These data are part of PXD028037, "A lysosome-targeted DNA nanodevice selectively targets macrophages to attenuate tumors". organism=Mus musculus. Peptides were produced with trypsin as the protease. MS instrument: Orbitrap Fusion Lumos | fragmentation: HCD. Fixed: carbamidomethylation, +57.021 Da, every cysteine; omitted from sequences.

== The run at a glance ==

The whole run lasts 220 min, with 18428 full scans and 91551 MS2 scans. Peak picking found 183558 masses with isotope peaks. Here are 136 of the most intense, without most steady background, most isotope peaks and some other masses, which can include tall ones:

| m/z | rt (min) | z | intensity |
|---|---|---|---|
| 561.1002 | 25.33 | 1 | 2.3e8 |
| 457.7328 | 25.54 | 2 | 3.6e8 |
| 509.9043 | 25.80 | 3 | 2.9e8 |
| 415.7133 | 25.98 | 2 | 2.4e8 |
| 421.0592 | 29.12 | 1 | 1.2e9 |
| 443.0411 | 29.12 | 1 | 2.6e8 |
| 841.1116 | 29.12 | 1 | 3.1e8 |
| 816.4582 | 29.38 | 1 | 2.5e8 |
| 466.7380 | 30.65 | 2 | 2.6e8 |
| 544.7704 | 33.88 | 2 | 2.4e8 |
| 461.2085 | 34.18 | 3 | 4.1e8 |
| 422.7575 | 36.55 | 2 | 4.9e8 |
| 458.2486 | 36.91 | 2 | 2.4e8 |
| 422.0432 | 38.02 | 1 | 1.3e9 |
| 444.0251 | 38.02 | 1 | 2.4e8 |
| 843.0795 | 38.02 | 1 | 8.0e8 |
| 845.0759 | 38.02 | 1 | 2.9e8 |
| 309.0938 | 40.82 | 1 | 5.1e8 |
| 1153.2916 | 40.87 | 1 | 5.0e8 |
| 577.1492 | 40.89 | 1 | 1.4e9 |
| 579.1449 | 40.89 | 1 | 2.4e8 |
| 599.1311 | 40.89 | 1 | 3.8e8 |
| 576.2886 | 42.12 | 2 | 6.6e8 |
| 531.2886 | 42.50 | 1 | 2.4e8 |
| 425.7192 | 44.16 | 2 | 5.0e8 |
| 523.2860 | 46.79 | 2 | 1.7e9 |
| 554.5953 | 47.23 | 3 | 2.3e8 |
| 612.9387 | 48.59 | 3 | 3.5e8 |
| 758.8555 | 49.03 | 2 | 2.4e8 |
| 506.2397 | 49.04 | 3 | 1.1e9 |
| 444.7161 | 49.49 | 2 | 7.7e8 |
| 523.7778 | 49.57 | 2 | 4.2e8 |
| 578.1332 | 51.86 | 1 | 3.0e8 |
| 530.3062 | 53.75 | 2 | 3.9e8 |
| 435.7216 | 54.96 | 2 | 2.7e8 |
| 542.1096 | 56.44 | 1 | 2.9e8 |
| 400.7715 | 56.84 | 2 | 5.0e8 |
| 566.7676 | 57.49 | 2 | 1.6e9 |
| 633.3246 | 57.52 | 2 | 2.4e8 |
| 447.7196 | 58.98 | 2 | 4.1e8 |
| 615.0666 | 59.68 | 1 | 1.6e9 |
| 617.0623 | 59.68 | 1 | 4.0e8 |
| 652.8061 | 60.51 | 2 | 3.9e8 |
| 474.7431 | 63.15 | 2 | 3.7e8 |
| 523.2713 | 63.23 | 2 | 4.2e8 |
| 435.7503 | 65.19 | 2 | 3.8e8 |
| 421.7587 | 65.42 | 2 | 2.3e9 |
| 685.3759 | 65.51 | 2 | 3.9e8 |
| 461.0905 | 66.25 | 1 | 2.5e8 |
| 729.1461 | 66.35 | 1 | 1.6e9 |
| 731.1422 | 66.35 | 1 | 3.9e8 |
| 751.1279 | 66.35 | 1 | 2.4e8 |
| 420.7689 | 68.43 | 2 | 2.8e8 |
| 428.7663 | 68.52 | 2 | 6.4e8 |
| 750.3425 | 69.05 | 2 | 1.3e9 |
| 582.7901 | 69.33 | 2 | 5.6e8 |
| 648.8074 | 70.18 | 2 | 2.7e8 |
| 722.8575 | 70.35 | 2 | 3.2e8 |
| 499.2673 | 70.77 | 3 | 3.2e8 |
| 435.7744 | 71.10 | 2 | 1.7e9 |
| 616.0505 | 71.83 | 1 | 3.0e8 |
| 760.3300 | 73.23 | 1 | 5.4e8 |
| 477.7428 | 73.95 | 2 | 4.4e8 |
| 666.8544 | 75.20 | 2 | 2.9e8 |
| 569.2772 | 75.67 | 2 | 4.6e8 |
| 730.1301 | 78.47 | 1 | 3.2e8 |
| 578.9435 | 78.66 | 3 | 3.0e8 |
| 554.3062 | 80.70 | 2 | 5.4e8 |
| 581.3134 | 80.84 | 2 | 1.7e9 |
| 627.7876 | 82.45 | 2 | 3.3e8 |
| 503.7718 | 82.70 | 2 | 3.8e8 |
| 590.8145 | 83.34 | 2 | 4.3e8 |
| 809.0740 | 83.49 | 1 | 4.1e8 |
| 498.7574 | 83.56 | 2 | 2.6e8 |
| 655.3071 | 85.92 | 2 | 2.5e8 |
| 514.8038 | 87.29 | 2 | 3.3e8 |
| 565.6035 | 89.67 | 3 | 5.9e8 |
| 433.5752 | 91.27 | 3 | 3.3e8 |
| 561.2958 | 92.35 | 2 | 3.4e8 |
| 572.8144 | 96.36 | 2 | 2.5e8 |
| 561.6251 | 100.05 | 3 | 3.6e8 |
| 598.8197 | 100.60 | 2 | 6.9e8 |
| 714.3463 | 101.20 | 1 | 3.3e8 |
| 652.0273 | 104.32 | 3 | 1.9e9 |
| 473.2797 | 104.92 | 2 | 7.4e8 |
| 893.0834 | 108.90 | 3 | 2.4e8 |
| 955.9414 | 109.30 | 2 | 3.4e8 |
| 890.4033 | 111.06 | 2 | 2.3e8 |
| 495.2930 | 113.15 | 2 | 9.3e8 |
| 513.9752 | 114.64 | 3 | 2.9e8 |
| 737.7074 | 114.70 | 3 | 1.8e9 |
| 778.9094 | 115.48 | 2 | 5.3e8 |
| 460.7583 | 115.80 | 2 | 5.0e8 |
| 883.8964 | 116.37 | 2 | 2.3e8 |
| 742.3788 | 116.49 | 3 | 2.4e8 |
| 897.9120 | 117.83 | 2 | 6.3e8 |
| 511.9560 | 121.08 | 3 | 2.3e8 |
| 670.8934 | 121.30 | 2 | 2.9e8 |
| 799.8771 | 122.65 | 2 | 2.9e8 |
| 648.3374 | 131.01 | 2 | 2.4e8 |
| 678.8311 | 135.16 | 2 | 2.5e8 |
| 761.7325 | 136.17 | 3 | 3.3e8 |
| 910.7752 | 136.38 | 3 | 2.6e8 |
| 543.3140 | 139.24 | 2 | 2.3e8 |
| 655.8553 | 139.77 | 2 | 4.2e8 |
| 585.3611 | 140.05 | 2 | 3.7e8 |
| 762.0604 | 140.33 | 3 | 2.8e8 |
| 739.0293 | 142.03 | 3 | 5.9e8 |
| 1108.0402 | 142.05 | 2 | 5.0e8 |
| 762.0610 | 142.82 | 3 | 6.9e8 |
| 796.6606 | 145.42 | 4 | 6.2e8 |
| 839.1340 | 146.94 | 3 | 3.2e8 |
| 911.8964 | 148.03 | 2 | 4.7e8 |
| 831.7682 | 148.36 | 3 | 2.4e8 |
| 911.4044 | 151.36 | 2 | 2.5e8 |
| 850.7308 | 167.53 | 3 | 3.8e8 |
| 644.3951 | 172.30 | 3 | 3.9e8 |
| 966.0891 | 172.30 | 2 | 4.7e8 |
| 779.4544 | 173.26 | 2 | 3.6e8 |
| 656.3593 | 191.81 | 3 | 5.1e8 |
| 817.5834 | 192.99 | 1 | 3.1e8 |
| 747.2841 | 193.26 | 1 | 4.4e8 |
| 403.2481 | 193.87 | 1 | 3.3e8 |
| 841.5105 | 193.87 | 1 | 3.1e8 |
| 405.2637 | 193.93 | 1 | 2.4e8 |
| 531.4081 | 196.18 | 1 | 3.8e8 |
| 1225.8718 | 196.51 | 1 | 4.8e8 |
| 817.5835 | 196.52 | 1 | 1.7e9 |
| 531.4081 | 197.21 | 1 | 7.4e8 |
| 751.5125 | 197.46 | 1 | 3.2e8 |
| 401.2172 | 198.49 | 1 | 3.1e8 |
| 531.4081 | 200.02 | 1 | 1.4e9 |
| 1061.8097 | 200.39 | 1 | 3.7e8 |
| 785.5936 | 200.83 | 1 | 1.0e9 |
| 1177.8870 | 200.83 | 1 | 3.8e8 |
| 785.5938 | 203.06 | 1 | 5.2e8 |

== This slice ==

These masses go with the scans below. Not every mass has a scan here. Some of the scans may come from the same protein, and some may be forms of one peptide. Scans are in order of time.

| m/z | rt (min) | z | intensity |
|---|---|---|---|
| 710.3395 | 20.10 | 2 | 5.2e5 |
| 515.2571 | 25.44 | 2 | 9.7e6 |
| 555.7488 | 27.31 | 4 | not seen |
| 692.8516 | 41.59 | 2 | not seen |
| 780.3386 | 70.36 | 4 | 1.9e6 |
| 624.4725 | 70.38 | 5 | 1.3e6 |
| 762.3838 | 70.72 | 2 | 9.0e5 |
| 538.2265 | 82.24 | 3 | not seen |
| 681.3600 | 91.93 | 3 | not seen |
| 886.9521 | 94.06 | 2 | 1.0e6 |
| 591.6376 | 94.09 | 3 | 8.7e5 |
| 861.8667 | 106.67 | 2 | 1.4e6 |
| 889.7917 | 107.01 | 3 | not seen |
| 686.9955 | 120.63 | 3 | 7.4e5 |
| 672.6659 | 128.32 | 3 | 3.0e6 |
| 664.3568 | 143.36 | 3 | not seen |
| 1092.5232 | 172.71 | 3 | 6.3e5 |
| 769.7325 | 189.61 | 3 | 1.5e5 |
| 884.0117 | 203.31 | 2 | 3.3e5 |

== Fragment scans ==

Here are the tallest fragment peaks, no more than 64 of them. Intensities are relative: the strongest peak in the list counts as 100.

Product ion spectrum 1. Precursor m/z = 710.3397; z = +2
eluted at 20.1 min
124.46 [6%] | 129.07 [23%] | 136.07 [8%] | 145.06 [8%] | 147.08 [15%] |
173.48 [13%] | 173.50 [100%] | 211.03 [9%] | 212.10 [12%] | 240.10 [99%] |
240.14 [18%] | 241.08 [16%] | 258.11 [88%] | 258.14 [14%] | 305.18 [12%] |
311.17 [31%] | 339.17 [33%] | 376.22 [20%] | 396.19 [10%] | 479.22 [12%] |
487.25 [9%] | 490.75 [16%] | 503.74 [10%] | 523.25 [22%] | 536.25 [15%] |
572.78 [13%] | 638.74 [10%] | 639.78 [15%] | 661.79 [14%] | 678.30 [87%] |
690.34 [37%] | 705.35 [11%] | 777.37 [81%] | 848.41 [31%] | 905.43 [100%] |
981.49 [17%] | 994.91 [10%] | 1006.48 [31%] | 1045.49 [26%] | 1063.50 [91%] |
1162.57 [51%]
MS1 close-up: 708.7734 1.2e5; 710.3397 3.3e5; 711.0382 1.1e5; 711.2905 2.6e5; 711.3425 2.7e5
Suggested sequence: EQVGTGASGEQAGTK, 99%
Source protein: Piezo-type mechanosensitive ion channel component 1 (Piezo1, E2JF22)
Explained peaks: 305.18 -> y3, 376.22 -> y4, 690.34 -> y7, 777.37 -> y8, 848.41 -> y9, 905.43 -> y10, 1006.48 -> y11, 1063.50 -> y12, 1162.57 -> y13, 258.11 -> b2, 1045.49 -> y12-H2O, 523.25 -> y12-H2O^2, 572.78 -> y13-H2O^2, 240.10 -> b2-H2O, 241.08 -> b2-NH3, 339.17 -> b3-H2O, 396.19 -> b4-H2O, 129.07 -> int. GA, 145.06 -> int. SG

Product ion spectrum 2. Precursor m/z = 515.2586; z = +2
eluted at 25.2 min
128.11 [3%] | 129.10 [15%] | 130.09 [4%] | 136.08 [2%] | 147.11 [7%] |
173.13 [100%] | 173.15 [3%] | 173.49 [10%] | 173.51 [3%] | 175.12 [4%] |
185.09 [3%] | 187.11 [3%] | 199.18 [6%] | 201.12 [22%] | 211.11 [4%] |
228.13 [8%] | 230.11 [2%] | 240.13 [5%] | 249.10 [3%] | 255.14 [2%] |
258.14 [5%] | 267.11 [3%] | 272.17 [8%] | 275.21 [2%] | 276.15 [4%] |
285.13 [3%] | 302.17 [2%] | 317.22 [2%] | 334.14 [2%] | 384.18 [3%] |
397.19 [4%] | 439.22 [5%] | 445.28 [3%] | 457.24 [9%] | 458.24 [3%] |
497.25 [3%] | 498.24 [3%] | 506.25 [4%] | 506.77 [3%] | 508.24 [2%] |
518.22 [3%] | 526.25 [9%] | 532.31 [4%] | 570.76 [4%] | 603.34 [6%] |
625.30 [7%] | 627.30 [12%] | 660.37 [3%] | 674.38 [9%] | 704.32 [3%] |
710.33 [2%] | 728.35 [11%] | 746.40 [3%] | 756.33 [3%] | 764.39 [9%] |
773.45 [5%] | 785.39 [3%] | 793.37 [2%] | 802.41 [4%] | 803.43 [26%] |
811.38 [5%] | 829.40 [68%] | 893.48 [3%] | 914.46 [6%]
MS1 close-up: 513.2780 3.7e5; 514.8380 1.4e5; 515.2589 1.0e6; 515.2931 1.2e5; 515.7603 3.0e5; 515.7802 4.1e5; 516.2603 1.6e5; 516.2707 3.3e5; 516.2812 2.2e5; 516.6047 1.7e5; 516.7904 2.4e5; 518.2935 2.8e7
Suggested sequence: TVTTTSYEK, 99%
Source protein: Nuclear factor of activated T-cells, cytoplasmic 2 (Nfatc2, Q60591)
Explained peaks: 147.11 -> y1, 276.15 -> y2, 439.22 -> y3, 526.25 -> y4, 627.30 -> y5, 728.35 -> y6, 829.40 -> y7, 201.12 -> b2, 302.17 -> b3, 129.10 -> y1-H2O, 130.09 -> y1-NH3, 258.14 -> y2-H2O, 508.24 -> y4-H2O, 710.33 -> y6-H2O, 811.38 -> y7-H2O, 173.13 -> a2, 506.25 -> p-H2O^2, 136.08 -> imm(Y)
Another precursor seems to contribute: VQEAASQGLK [z=2] - 228.13 -> b2, 317.22 -> y3, 445.28 -> y4, 532.31 -> y5, 603.34 -> y6, 674.38 -> y7, 803.43 -> y8

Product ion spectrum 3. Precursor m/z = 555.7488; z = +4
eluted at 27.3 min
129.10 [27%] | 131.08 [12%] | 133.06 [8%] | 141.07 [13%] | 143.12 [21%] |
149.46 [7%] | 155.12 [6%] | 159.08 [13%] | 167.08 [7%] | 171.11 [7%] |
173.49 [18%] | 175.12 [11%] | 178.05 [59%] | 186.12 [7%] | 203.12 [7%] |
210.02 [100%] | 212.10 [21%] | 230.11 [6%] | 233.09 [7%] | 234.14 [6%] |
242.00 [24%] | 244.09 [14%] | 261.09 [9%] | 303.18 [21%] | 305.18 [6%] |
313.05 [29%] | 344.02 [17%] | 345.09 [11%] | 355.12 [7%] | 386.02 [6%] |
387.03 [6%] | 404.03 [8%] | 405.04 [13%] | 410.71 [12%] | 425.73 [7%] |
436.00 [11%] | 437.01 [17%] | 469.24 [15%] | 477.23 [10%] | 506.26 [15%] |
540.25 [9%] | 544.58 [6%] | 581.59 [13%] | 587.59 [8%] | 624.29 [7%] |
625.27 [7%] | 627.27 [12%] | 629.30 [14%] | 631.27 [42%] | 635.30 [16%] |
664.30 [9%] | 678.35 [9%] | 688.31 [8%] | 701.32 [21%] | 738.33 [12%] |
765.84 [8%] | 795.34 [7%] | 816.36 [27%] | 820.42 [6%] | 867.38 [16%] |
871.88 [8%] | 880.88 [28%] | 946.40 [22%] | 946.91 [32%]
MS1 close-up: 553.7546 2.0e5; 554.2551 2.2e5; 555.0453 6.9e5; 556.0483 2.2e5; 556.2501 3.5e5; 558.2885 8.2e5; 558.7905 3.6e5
Suggested sequence: GTAVMETEHEEGEGKETTER, 99%
Source protein: Piezo-type mechanosensitive ion channel component 1 (Piezo1, E2JF22)
Explained peaks: 175.12 -> y1, 506.26 -> y4, 635.30 -> y5, 820.42 -> y7, 410.71 -> y7^2, 701.32 -> y12^2, 765.84 -> y13^2, 816.36 -> y14^2, 544.58 -> y14^3, 880.88 -> y15^2, 587.59 -> y15^3, 946.40 -> y16^2, 631.27 -> y16^3, 664.30 -> y17^3, 159.08 -> b2, 230.11 -> b3, 871.88 -> y15-H2O^2, 141.07 -> b2-H2O, 212.10 -> b3-H2O, 627.27 -> b12-H2O^2, 131.08 -> a2, 244.09 -> int. GEG, 946.91 -> y16^2 13C

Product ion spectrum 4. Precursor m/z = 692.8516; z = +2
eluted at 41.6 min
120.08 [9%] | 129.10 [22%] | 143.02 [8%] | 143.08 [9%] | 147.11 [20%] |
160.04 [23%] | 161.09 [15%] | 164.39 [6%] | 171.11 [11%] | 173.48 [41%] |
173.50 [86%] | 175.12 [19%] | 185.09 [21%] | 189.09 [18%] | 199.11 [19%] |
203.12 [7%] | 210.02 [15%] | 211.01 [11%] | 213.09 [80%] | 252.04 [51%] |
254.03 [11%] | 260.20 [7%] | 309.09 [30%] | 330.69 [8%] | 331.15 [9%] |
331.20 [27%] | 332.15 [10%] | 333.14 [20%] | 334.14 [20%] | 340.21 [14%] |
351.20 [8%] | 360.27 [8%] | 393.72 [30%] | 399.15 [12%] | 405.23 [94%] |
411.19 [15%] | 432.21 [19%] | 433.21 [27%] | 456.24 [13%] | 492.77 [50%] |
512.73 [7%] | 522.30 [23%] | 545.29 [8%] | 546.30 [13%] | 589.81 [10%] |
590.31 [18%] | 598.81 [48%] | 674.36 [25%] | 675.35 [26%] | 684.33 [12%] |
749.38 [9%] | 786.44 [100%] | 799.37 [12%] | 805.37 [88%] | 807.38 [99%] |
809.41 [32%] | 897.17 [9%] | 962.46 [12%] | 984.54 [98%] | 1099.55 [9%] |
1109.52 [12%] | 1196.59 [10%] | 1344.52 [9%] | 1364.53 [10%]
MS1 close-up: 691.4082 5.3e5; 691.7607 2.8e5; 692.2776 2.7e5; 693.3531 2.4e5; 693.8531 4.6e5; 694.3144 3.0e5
Suggested sequence: TSPDPTPVSTAPSK, 99%
Source protein: Nuclear factor of activated T-cells, cytoplasmic 2 (Nfatc2, Q60591)
Explained peaks: 147.11 -> y1, 331.20 -> y3, 590.31 -> y6, 786.44 -> y8, 393.72 -> y8^2, 984.54 -> y10, 492.77 -> y10^2, 1099.55 -> y11, 598.81 -> y12^2, 189.09 -> b2, 129.10 -> y1-H2O, 589.81 -> y12-H2O^2, 161.09 -> a2, 411.19 -> int. PDPT, 456.24 -> int. PVSTA

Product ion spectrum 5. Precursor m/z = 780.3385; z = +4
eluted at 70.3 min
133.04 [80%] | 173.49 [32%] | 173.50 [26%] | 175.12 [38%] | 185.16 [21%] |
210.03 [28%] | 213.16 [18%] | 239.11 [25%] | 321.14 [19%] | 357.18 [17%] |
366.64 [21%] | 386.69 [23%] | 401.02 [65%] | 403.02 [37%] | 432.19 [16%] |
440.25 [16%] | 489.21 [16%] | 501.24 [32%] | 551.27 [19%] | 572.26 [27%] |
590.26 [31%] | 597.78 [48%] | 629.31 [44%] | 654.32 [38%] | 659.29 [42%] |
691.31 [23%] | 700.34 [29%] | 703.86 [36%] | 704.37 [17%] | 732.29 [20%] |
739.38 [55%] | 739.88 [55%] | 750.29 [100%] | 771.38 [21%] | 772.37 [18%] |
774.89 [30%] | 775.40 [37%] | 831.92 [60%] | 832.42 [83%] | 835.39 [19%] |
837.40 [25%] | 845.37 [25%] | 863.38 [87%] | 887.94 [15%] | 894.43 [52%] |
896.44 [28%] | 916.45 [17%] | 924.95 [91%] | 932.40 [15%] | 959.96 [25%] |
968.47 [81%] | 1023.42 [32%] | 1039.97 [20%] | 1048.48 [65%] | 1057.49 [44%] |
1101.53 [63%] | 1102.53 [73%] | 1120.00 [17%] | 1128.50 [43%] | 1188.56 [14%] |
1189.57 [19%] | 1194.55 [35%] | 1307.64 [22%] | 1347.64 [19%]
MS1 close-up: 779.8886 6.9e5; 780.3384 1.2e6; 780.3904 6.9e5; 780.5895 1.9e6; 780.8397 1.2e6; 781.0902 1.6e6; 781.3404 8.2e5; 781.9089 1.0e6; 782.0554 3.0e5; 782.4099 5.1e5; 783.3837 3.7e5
Suggested sequence: HTSYTCICCSGENAAVLHYGHAGAPNDR, 99%
Source protein: Xaa-Pro dipeptidase (Pepd, Q11136)
Explained peaks: 175.12 -> y1, 501.24 -> y4, 629.31 -> y6, 700.34 -> y7, 837.40 -> y8, 894.43 -> y9, 1057.49 -> y10, 1194.55 -> y11, 597.78 -> y11^2, 1307.64 -> y12, 654.32 -> y12^2, 703.86 -> y13^2, 739.38 -> y14^2, 774.89 -> y15^2, 831.92 -> y16^2, 896.44 -> y17^2, 924.95 -> y18^2, 968.47 -> y19^2, 1048.48 -> y20^2, 1128.50 -> y21^2, 239.11 -> b2, 489.21 -> b4, 590.26 -> b5, 750.29 -> b6, 863.38 -> b7, 432.19 -> b7^2, 1023.42 -> b8, 916.45 -> y18-NH3^2, 959.96 -> y19-NH3^2, 1039.97 -> y20-NH3^2, 1120.00 -> y21-NH3^2, 572.26 -> b5-H2O, 732.29 -> b6-H2O, 366.64 -> b6-H2O^2, 845.37 -> b7-H2O, 835.39 -> a7, 739.88 -> y14^2 13C, 775.40 -> y15^2 13C, 832.42 -> y16^2 13C

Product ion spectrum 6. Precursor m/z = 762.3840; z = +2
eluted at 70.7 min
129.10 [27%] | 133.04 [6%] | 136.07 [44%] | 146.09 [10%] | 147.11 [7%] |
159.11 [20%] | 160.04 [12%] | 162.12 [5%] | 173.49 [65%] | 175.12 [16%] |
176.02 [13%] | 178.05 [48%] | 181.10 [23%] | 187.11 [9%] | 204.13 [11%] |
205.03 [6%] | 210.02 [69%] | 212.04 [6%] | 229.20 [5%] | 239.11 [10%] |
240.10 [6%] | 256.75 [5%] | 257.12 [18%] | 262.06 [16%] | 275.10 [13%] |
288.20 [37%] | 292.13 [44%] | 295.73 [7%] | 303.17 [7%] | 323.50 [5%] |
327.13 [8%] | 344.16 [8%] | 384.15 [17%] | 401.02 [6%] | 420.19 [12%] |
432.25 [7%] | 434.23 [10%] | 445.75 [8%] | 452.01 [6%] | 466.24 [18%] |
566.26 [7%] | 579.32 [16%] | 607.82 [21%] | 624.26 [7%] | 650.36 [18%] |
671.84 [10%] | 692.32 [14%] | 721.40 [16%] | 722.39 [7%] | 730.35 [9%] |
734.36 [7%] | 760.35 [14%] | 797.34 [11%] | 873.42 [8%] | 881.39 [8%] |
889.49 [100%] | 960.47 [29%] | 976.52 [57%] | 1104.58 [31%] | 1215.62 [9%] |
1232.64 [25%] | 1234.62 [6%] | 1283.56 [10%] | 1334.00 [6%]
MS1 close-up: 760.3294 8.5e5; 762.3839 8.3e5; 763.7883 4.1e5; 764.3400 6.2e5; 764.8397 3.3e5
Suggested sequence: YQQQSPAAALYQR, 99%
Source protein: Nuclear factor of activated T-cells, cytoplasmic 2 (Nfatc2, Q60591)
Explained peaks: 175.12 -> y1, 303.17 -> y2, 466.24 -> y3, 579.32 -> y4, 650.36 -> y5, 721.40 -> y6, 889.49 -> y8, 976.52 -> y9, 1104.58 -> y10, 1232.64 -> y11, 292.13 -> b2, 420.19 -> b3, 1215.62 -> y11-NH3, 607.82 -> y11-H2O^2, 671.84 -> y12-H2O^2, 275.10 -> b2-NH3, 257.12 -> int. QQ, 344.16 -> int. QQS, 136.07 -> imm(Y)

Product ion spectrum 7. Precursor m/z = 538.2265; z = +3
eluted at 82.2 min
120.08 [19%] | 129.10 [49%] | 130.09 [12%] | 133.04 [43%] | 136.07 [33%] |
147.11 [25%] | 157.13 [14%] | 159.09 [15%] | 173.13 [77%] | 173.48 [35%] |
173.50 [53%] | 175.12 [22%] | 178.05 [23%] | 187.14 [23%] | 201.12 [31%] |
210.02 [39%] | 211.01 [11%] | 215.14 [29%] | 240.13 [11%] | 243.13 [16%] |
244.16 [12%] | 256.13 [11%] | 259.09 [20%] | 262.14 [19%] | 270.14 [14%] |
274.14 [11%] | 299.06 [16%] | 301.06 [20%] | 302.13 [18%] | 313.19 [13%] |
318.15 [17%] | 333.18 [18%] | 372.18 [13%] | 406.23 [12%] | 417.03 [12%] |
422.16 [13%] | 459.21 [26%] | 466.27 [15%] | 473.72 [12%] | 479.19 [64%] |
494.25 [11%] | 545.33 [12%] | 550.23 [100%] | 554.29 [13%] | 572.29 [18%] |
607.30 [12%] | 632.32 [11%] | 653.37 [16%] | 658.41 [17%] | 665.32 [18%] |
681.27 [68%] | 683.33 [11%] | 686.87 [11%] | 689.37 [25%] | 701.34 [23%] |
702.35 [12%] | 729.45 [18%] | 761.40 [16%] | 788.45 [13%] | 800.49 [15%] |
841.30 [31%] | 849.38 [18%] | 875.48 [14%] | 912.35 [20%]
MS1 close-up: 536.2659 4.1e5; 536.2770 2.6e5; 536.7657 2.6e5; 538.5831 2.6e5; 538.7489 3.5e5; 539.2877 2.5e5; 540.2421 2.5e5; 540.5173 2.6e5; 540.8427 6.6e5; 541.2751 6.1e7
Suggested sequence: TVEEIEACMAGCDK, 99%
Source protein: Xaa-Pro dipeptidase (Pepd, Q11136)
Explained peaks: 147.11 -> y1, 262.14 -> y2, 422.16 -> y3, 479.19 -> y4, 550.23 -> y5, 681.27 -> y6, 841.30 -> y7, 912.35 -> y8, 201.12 -> b2, 459.21 -> b4, 572.29 -> b5, 701.34 -> b6, 129.10 -> y1-H2O, 130.09 -> y1-NH3, 554.29 -> b5-H2O, 683.33 -> b6-H2O, 173.13 -> a2, 372.18 -> int. EEI, 133.04 -> imm(C(cam))

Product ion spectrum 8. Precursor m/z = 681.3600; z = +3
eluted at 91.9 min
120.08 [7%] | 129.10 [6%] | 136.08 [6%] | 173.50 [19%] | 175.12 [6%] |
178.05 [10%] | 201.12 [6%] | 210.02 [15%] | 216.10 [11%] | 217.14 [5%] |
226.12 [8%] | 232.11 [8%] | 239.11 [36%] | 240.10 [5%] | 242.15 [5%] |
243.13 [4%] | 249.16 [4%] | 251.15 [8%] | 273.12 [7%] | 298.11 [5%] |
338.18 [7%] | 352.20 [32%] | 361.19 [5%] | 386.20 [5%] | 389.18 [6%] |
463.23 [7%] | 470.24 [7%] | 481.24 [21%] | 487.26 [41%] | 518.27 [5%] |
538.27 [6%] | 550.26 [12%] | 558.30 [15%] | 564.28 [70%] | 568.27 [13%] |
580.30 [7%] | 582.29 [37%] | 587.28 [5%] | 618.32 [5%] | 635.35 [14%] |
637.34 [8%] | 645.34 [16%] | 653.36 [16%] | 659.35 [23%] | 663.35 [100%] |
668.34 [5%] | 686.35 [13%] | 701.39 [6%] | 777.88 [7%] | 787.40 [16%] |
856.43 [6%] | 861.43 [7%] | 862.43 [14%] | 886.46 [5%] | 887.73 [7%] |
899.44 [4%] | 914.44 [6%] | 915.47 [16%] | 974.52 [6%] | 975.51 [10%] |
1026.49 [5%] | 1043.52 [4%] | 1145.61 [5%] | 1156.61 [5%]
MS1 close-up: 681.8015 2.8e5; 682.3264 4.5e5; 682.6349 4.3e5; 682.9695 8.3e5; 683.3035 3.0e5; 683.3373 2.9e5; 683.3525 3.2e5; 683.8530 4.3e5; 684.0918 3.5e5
Suggested sequence: LSPGAYPTVIQQQTAPSQR, 99%
Source protein: Nuclear factor of activated T-cells, cytoplasmic 2 (Nfatc2, Q60591)
Explained peaks: 175.12 -> y1, 487.26 -> y4, 558.30 -> y5, 659.35 -> y6, 915.47 -> y8, 1043.52 -> y9, 1156.61 -> y10, 201.12 -> b2, 686.35 -> b7, 787.40 -> b8, 886.46 -> b9, 470.24 -> y4-NH3, 1026.49 -> y9-NH3, 668.34 -> b7-H2O, 226.12 -> int. PGA, 389.18 -> int. PGAY, 587.28 -> int. PGAYPT, 136.08 -> imm(Y)

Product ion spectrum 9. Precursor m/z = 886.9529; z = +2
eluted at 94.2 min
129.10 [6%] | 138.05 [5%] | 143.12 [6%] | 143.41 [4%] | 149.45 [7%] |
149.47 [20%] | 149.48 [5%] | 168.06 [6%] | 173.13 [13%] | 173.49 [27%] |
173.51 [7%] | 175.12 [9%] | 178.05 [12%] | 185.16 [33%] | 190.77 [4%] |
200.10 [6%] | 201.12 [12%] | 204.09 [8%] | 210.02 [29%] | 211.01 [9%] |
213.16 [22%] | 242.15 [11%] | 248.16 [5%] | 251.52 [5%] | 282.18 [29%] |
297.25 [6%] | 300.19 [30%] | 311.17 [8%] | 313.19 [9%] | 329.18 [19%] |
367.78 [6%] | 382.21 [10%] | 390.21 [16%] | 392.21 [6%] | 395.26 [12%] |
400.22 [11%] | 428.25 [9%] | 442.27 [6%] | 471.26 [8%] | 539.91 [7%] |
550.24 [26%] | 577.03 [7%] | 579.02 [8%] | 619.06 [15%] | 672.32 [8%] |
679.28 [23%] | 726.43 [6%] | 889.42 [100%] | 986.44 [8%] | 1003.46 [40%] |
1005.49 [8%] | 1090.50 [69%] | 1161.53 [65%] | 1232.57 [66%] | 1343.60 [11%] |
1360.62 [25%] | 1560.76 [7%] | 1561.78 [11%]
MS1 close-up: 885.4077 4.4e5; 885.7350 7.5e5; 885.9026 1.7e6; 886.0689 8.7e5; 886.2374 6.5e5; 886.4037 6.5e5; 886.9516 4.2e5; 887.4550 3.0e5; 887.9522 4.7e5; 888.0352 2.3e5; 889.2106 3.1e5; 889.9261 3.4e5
Suggested sequence: IVSLQAASNPIECSQR, 99%
Source protein: Nuclear factor of activated T-cells, cytoplasmic 2 (Nfatc2, Q60591)
Explained peaks: 175.12 -> y1, 390.21 -> y3, 550.24 -> y4, 679.28 -> y5, 889.42 -> y7, 1003.46 -> y8, 1090.50 -> y9, 1161.53 -> y10, 1232.57 -> y11, 1360.62 -> y12, 1560.76 -> y14, 213.16 -> b2, 300.19 -> b3, 986.44 -> y8-NH3, 1343.60 -> y12-NH3, 282.18 -> b3-H2O, 395.26 -> b4-H2O, 185.16 -> a2, 173.13 -> int. SL-CO, 200.10 -> int. QA, 201.12 -> int. SL, 242.15 -> int. LQ, 311.17 -> int. SLQ-H2O, 313.19 -> int. LQA, 329.18 -> int. SLQ, 400.22 -> int. SLQA, 428.25 -> int. VSLQ

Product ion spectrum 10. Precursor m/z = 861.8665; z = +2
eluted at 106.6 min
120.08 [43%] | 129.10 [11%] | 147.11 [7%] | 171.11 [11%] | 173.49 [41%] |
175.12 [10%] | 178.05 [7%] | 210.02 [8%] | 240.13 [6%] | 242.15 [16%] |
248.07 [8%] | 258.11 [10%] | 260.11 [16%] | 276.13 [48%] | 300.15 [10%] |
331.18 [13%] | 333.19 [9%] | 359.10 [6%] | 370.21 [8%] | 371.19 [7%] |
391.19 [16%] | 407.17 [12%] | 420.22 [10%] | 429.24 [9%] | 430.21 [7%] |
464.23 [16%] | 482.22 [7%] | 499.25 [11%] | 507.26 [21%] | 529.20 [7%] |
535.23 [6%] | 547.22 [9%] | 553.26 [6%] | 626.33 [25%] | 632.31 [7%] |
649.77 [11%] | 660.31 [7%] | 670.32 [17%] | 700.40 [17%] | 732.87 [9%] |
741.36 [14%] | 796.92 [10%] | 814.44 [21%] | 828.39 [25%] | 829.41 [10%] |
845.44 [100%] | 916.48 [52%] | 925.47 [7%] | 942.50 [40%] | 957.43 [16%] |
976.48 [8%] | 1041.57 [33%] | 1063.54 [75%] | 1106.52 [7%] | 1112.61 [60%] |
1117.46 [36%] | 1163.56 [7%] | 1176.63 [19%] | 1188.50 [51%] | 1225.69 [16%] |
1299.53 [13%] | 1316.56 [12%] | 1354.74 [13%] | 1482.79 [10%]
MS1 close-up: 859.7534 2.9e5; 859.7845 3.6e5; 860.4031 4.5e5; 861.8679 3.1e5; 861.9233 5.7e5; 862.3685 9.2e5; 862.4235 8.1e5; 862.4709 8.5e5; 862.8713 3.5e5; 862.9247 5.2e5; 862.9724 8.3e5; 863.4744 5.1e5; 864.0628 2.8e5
Suggested sequence: AGFMQACESAYSSWK, 99%
Source protein: Proton-activated chloride channel (Pacc1, Q9D771)
Explained peaks: 147.11 -> y1, 333.19 -> y2, 420.22 -> y3, 507.26 -> y4, 670.32 -> y5, 741.36 -> y6, 828.39 -> y7, 957.43 -> y8, 1117.46 -> y9, 1188.50 -> y10, 1316.56 -> y11, 276.13 -> b3, 407.17 -> b4, 535.23 -> b5, 129.10 -> y1-H2O, 1299.53 -> y11-NH3, 649.77 -> y11-H2O^2, 120.08 -> imm(F)
Another precursor seems to contribute: LGESCIFAPANVTSEK [z=2] - 171.11 -> b2, 300.15 -> b3, 464.23 -> y4, 547.22 -> b5, 660.31 -> b6, 845.44 -> y8, 916.48 -> y9, 1063.54 -> y10, 1176.63 -> y11

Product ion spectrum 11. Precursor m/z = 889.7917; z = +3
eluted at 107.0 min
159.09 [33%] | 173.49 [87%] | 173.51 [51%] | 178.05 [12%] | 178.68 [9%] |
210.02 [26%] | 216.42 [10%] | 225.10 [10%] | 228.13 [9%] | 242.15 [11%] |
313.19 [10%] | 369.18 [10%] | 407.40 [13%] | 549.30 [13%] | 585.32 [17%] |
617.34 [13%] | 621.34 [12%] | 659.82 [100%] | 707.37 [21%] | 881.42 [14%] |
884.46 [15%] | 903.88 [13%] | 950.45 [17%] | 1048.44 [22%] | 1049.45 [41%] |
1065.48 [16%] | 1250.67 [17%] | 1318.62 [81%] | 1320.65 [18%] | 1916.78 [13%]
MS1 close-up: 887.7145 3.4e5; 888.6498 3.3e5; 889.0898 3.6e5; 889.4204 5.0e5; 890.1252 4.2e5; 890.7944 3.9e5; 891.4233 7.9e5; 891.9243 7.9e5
Suggested sequence: DKELVQVQGPGVVPGVDNESASSSIR, 90%
Source protein: Proton-activated chloride channel (Pacc1, Q9D771)
Explained peaks: 549.30 -> y5, 707.37 -> y7, 950.45 -> y9, 1065.48 -> y10, 1318.62 -> y13, 659.82 -> y13^2, 585.32 -> b5, 1250.67 -> b12, 1048.44 -> y10-NH3, 369.18 -> int. PGVD

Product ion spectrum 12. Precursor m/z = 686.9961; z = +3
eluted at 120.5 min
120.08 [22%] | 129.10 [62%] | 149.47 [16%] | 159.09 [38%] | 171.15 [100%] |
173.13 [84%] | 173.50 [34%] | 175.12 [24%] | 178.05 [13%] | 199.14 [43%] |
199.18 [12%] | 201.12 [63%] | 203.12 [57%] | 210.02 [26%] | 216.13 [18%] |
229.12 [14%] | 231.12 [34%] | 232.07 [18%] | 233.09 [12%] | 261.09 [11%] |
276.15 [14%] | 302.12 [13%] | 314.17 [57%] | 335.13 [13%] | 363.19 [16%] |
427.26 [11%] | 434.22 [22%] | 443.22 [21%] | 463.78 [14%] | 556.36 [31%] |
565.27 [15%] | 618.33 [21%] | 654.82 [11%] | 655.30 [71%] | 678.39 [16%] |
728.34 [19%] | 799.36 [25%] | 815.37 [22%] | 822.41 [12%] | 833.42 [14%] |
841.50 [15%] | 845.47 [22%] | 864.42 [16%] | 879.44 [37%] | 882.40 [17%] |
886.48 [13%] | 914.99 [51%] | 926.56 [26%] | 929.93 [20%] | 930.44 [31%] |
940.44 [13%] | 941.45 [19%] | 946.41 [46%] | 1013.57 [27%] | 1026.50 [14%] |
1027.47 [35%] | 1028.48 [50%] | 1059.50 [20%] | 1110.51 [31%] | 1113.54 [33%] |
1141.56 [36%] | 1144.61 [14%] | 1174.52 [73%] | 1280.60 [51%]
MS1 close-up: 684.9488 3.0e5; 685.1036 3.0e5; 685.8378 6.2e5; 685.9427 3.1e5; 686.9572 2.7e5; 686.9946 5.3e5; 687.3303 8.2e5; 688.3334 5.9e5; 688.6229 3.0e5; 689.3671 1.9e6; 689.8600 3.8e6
Suggested sequence: TVMSTMKPGVWWPDMHR, 90%
Source protein: Xaa-Pro dipeptidase (Pepd, Q11136)
Explained peaks: 175.12 -> y1, 443.22 -> y3, 655.30 -> y5, 1027.47 -> y7, 1280.60 -> y10, 864.42 -> y14^2, 929.93 -> y15^2, 201.12 -> b2, 173.13 -> a2, 159.09 -> imm(W), 930.44 -> y15^2 13C
Another precursor seems to contribute: VVDLM[+15.9949]AYMASKE [z=2] - 199.14 -> b2, 276.15 -> y2, 314.17 -> b3, 363.19 -> y3, 427.26 -> b4, 434.22 -> y4, 565.27 -> y5, 728.34 -> y6, 799.36 -> y7, 946.41 -> y8, 1174.52 -> y10

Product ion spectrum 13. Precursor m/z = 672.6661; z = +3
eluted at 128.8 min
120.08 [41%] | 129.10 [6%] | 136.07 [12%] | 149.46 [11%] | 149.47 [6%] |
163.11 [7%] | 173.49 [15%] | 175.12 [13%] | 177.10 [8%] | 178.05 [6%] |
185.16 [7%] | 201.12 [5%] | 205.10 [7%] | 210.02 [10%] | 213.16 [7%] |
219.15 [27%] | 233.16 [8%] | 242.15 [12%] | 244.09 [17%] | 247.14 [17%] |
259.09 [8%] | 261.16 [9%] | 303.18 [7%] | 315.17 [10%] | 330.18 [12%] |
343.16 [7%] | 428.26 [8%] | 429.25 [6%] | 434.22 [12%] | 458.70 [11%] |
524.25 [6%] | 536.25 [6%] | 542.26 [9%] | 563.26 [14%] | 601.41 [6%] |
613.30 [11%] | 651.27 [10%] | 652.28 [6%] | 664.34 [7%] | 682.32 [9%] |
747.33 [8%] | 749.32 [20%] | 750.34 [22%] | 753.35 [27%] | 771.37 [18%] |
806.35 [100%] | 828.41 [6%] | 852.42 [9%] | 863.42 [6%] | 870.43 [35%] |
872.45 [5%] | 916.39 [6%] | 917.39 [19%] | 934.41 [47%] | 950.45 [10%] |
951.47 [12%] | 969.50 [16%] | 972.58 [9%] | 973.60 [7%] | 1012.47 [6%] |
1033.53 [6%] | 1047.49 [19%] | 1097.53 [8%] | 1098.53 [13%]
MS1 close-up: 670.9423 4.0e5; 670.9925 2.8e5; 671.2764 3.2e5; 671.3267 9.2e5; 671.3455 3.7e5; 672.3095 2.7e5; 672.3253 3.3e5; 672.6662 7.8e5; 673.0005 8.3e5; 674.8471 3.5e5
Suggested sequence: N[+0.9840]GAVQAASAVVLQGGEEMQR, 99%
Source protein: Xaa-Pro dipeptidase (Pepd, Q11136)
Explained peaks: 175.12 -> y1, 303.18 -> y2, 434.22 -> y3, 563.26 -> y4, 749.32 -> y6, 806.35 -> y7, 934.41 -> y8, 1047.49 -> y9, 524.25 -> y9^2, 244.09 -> b3, 343.16 -> b4, 542.26 -> b6, 613.30 -> b7, 771.37 -> b9, 870.43 -> b10, 969.50 -> b11, 916.39 -> y8-H2O, 917.39 -> y8-NH3, 458.70 -> y8-H2O^2, 828.41 -> y16-H2O^2, 682.32 -> b8-H2O, 753.35 -> b9-H2O, 852.42 -> b10-H2O, 315.17 -> a4, 185.16 -> int. VL-CO, 213.16 -> int. VL, 242.15 -> int. LQ, 259.09 -> int. EE

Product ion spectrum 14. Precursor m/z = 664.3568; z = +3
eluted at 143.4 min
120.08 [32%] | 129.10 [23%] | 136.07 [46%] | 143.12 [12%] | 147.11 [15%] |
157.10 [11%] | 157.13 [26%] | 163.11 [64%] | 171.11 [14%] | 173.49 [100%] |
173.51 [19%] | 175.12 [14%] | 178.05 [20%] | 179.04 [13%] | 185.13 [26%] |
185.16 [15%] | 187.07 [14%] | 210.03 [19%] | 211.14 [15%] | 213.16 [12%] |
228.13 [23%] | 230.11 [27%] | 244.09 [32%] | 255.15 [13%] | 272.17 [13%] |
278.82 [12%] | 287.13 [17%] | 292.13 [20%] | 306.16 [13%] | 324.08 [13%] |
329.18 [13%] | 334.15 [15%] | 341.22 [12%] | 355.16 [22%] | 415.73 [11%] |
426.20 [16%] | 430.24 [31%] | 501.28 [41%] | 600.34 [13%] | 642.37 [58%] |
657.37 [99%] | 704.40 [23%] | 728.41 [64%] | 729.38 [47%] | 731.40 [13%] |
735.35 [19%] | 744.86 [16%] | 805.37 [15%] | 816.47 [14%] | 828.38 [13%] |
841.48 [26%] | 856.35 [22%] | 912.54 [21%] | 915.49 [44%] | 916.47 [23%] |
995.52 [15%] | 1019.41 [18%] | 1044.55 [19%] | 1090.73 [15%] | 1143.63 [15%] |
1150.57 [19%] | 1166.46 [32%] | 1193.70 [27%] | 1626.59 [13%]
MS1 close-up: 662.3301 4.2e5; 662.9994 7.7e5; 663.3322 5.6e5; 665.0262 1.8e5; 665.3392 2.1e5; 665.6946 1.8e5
Suggested sequence: DAGLSPEQPALALAGVAASPR, 99%
Source protein: Nuclear factor of activated T-cells, cytoplasmic 2 (Nfatc2, Q60591)
Explained peaks: 175.12 -> y1, 272.17 -> y2, 430.24 -> y4, 501.28 -> y5, 600.34 -> y6, 657.37 -> y7, 329.18 -> y7^2, 728.41 -> y8, 841.48 -> y9, 912.54 -> y10, 1193.70 -> y13, 187.07 -> b2, 244.09 -> b3, 1150.57 -> b12, 255.15 -> y2-NH3, 426.20 -> b5-H2O, 228.13 -> int. AGV, 230.11 -> int. AAS, 341.22 -> int. LAGV, 355.16 -> int. PEQ

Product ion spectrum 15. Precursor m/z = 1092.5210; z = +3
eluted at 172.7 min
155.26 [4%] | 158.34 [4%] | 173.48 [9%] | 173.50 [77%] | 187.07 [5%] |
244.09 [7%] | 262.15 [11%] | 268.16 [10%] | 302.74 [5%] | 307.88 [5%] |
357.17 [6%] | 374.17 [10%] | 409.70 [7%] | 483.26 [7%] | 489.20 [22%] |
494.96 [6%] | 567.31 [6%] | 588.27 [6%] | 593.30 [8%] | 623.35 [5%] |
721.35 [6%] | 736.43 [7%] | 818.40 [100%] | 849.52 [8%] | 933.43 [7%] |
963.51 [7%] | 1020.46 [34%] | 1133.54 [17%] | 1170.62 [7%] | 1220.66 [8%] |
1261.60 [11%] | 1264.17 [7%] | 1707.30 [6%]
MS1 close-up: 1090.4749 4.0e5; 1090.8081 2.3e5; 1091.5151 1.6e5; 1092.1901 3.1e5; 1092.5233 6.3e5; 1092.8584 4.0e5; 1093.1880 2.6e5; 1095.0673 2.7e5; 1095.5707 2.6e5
Suggested sequence: no peptide assigned

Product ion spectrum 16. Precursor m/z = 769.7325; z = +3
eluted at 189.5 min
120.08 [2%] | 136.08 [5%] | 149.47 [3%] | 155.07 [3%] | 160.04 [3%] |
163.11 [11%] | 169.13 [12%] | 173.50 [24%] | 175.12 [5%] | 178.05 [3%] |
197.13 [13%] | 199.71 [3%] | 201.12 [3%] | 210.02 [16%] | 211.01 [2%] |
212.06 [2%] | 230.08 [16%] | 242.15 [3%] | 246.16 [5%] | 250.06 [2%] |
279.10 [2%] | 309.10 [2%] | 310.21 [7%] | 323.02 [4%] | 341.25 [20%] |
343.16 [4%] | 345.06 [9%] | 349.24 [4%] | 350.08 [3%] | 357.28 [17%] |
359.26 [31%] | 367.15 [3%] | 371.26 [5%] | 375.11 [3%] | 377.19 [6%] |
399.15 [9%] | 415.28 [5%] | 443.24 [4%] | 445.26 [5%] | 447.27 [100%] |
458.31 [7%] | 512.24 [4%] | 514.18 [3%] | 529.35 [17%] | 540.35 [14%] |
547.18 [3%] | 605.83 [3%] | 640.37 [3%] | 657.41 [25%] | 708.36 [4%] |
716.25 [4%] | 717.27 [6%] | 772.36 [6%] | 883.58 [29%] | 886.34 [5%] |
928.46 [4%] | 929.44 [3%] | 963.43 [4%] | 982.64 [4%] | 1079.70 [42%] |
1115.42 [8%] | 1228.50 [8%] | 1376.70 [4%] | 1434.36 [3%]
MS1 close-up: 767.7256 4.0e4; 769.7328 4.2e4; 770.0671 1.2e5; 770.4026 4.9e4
Suggested sequence: DNLGSDDPEGDIPVLLQAVLAR, 99%
Source protein: Nipped-B-like protein (Nipbl, Q6KCD5)
Explained peaks: 175.12 -> y1, 246.16 -> y2, 458.31 -> y4, 529.35 -> y5, 657.41 -> y6, 883.58 -> y8, 982.64 -> y9, 1079.70 -> y10, 540.35 -> y10^2, 230.08 -> b2, 343.16 -> b3, 717.27 -> b7, 1115.42 -> b11, 1228.50 -> b12, 640.37 -> y6-NH3, 212.06 -> b2-H2O, 310.21 -> int. IPV, 399.15 -> int. DPEG, 512.24 -> int. PEGDI

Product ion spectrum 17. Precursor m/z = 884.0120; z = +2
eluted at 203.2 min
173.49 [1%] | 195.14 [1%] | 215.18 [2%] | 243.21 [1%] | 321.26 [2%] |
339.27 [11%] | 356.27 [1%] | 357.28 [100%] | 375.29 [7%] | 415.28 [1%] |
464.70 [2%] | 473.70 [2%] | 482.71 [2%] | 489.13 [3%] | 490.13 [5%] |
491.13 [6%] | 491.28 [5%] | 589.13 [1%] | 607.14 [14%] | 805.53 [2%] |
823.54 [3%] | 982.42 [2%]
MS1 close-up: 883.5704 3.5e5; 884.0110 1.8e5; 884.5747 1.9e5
Suggested sequence: no peptide assigned

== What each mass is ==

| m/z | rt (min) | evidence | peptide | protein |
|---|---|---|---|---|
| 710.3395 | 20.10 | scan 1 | EQVGTGASGEQAGTK | Piezo1 |
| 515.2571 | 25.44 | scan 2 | TVTTTSYEK | Nfatc2 |
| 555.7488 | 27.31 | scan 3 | GTAVMETEHEEGEGKETTER | Piezo1 |
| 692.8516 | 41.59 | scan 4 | TSPDPTPVSTAPSK | Nfatc2 |
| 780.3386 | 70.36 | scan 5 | HTSYTCICCSGENAAVLHYGHAGAPNDR | Pepd |
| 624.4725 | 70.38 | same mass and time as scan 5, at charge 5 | HTSYTCICCSGENAAVLHYGHAGAPNDR | Pepd |
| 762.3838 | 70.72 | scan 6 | YQQQSPAAALYQR | Nfatc2 |
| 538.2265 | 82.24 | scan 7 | TVEEIEACMAGCDK | Pepd |
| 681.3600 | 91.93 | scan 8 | LSPGAYPTVIQQQTAPSQR | Nfatc2 |
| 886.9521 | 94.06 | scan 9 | IVSLQAASNPIECSQR | Nfatc2 |
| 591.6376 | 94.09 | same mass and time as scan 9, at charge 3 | IVSLQAASNPIECSQR | Nfatc2 |
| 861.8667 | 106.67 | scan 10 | AGFMQACESAYSSWK | Pacc1 |
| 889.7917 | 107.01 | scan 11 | DKELVQVQGPGVVPGVDNESASSSIR | Pacc1 |
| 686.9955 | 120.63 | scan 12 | TVMSTMKPGVWWPDMHR | Pepd |
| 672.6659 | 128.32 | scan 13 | N[+0.9840]GAVQAASAVVLQGGEEMQR | Pepd |
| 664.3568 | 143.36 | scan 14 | DAGLSPEQPALALAGVAASPR | Nfatc2 |
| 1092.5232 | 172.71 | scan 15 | unlabelled | - |
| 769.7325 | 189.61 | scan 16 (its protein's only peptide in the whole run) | DNLGSDDPEGDIPVLLQAVLAR | Nipbl (rests on one peptide) |
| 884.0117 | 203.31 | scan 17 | unlabelled | - |

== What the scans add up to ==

- Scans 1 and 3: 2 peptides of Piezo-type mechanosensitive ion channel component 1 (Piezo1, E2JF22). These scans cover residues 1901-1920 and 2408-2422 of its 2547 residues.
- Scans 2, 4, 6, 8, 9 and 14: 6 peptides of Nuclear factor of activated T-cells, cytoplasmic 2 (Nfatc2, Q60591). These scans cover residues 132-152, 327-340, 485-493, 559-574, 744-756 and 859-877 of its 927 residues.
- Scans 5, 7, 12 and 13: 4 peptides of Xaa-Pro dipeptidase (Pepd, Q11136). These scans cover residues 37-56, 238-265, 315-331 and 471-484 of its 493 residues.
- Scans 10 and 11: 2 peptides of Proton-activated chloride channel (Pacc1, Q9D771). These scans cover residues 31-56 and 217-231 of its 350 residues.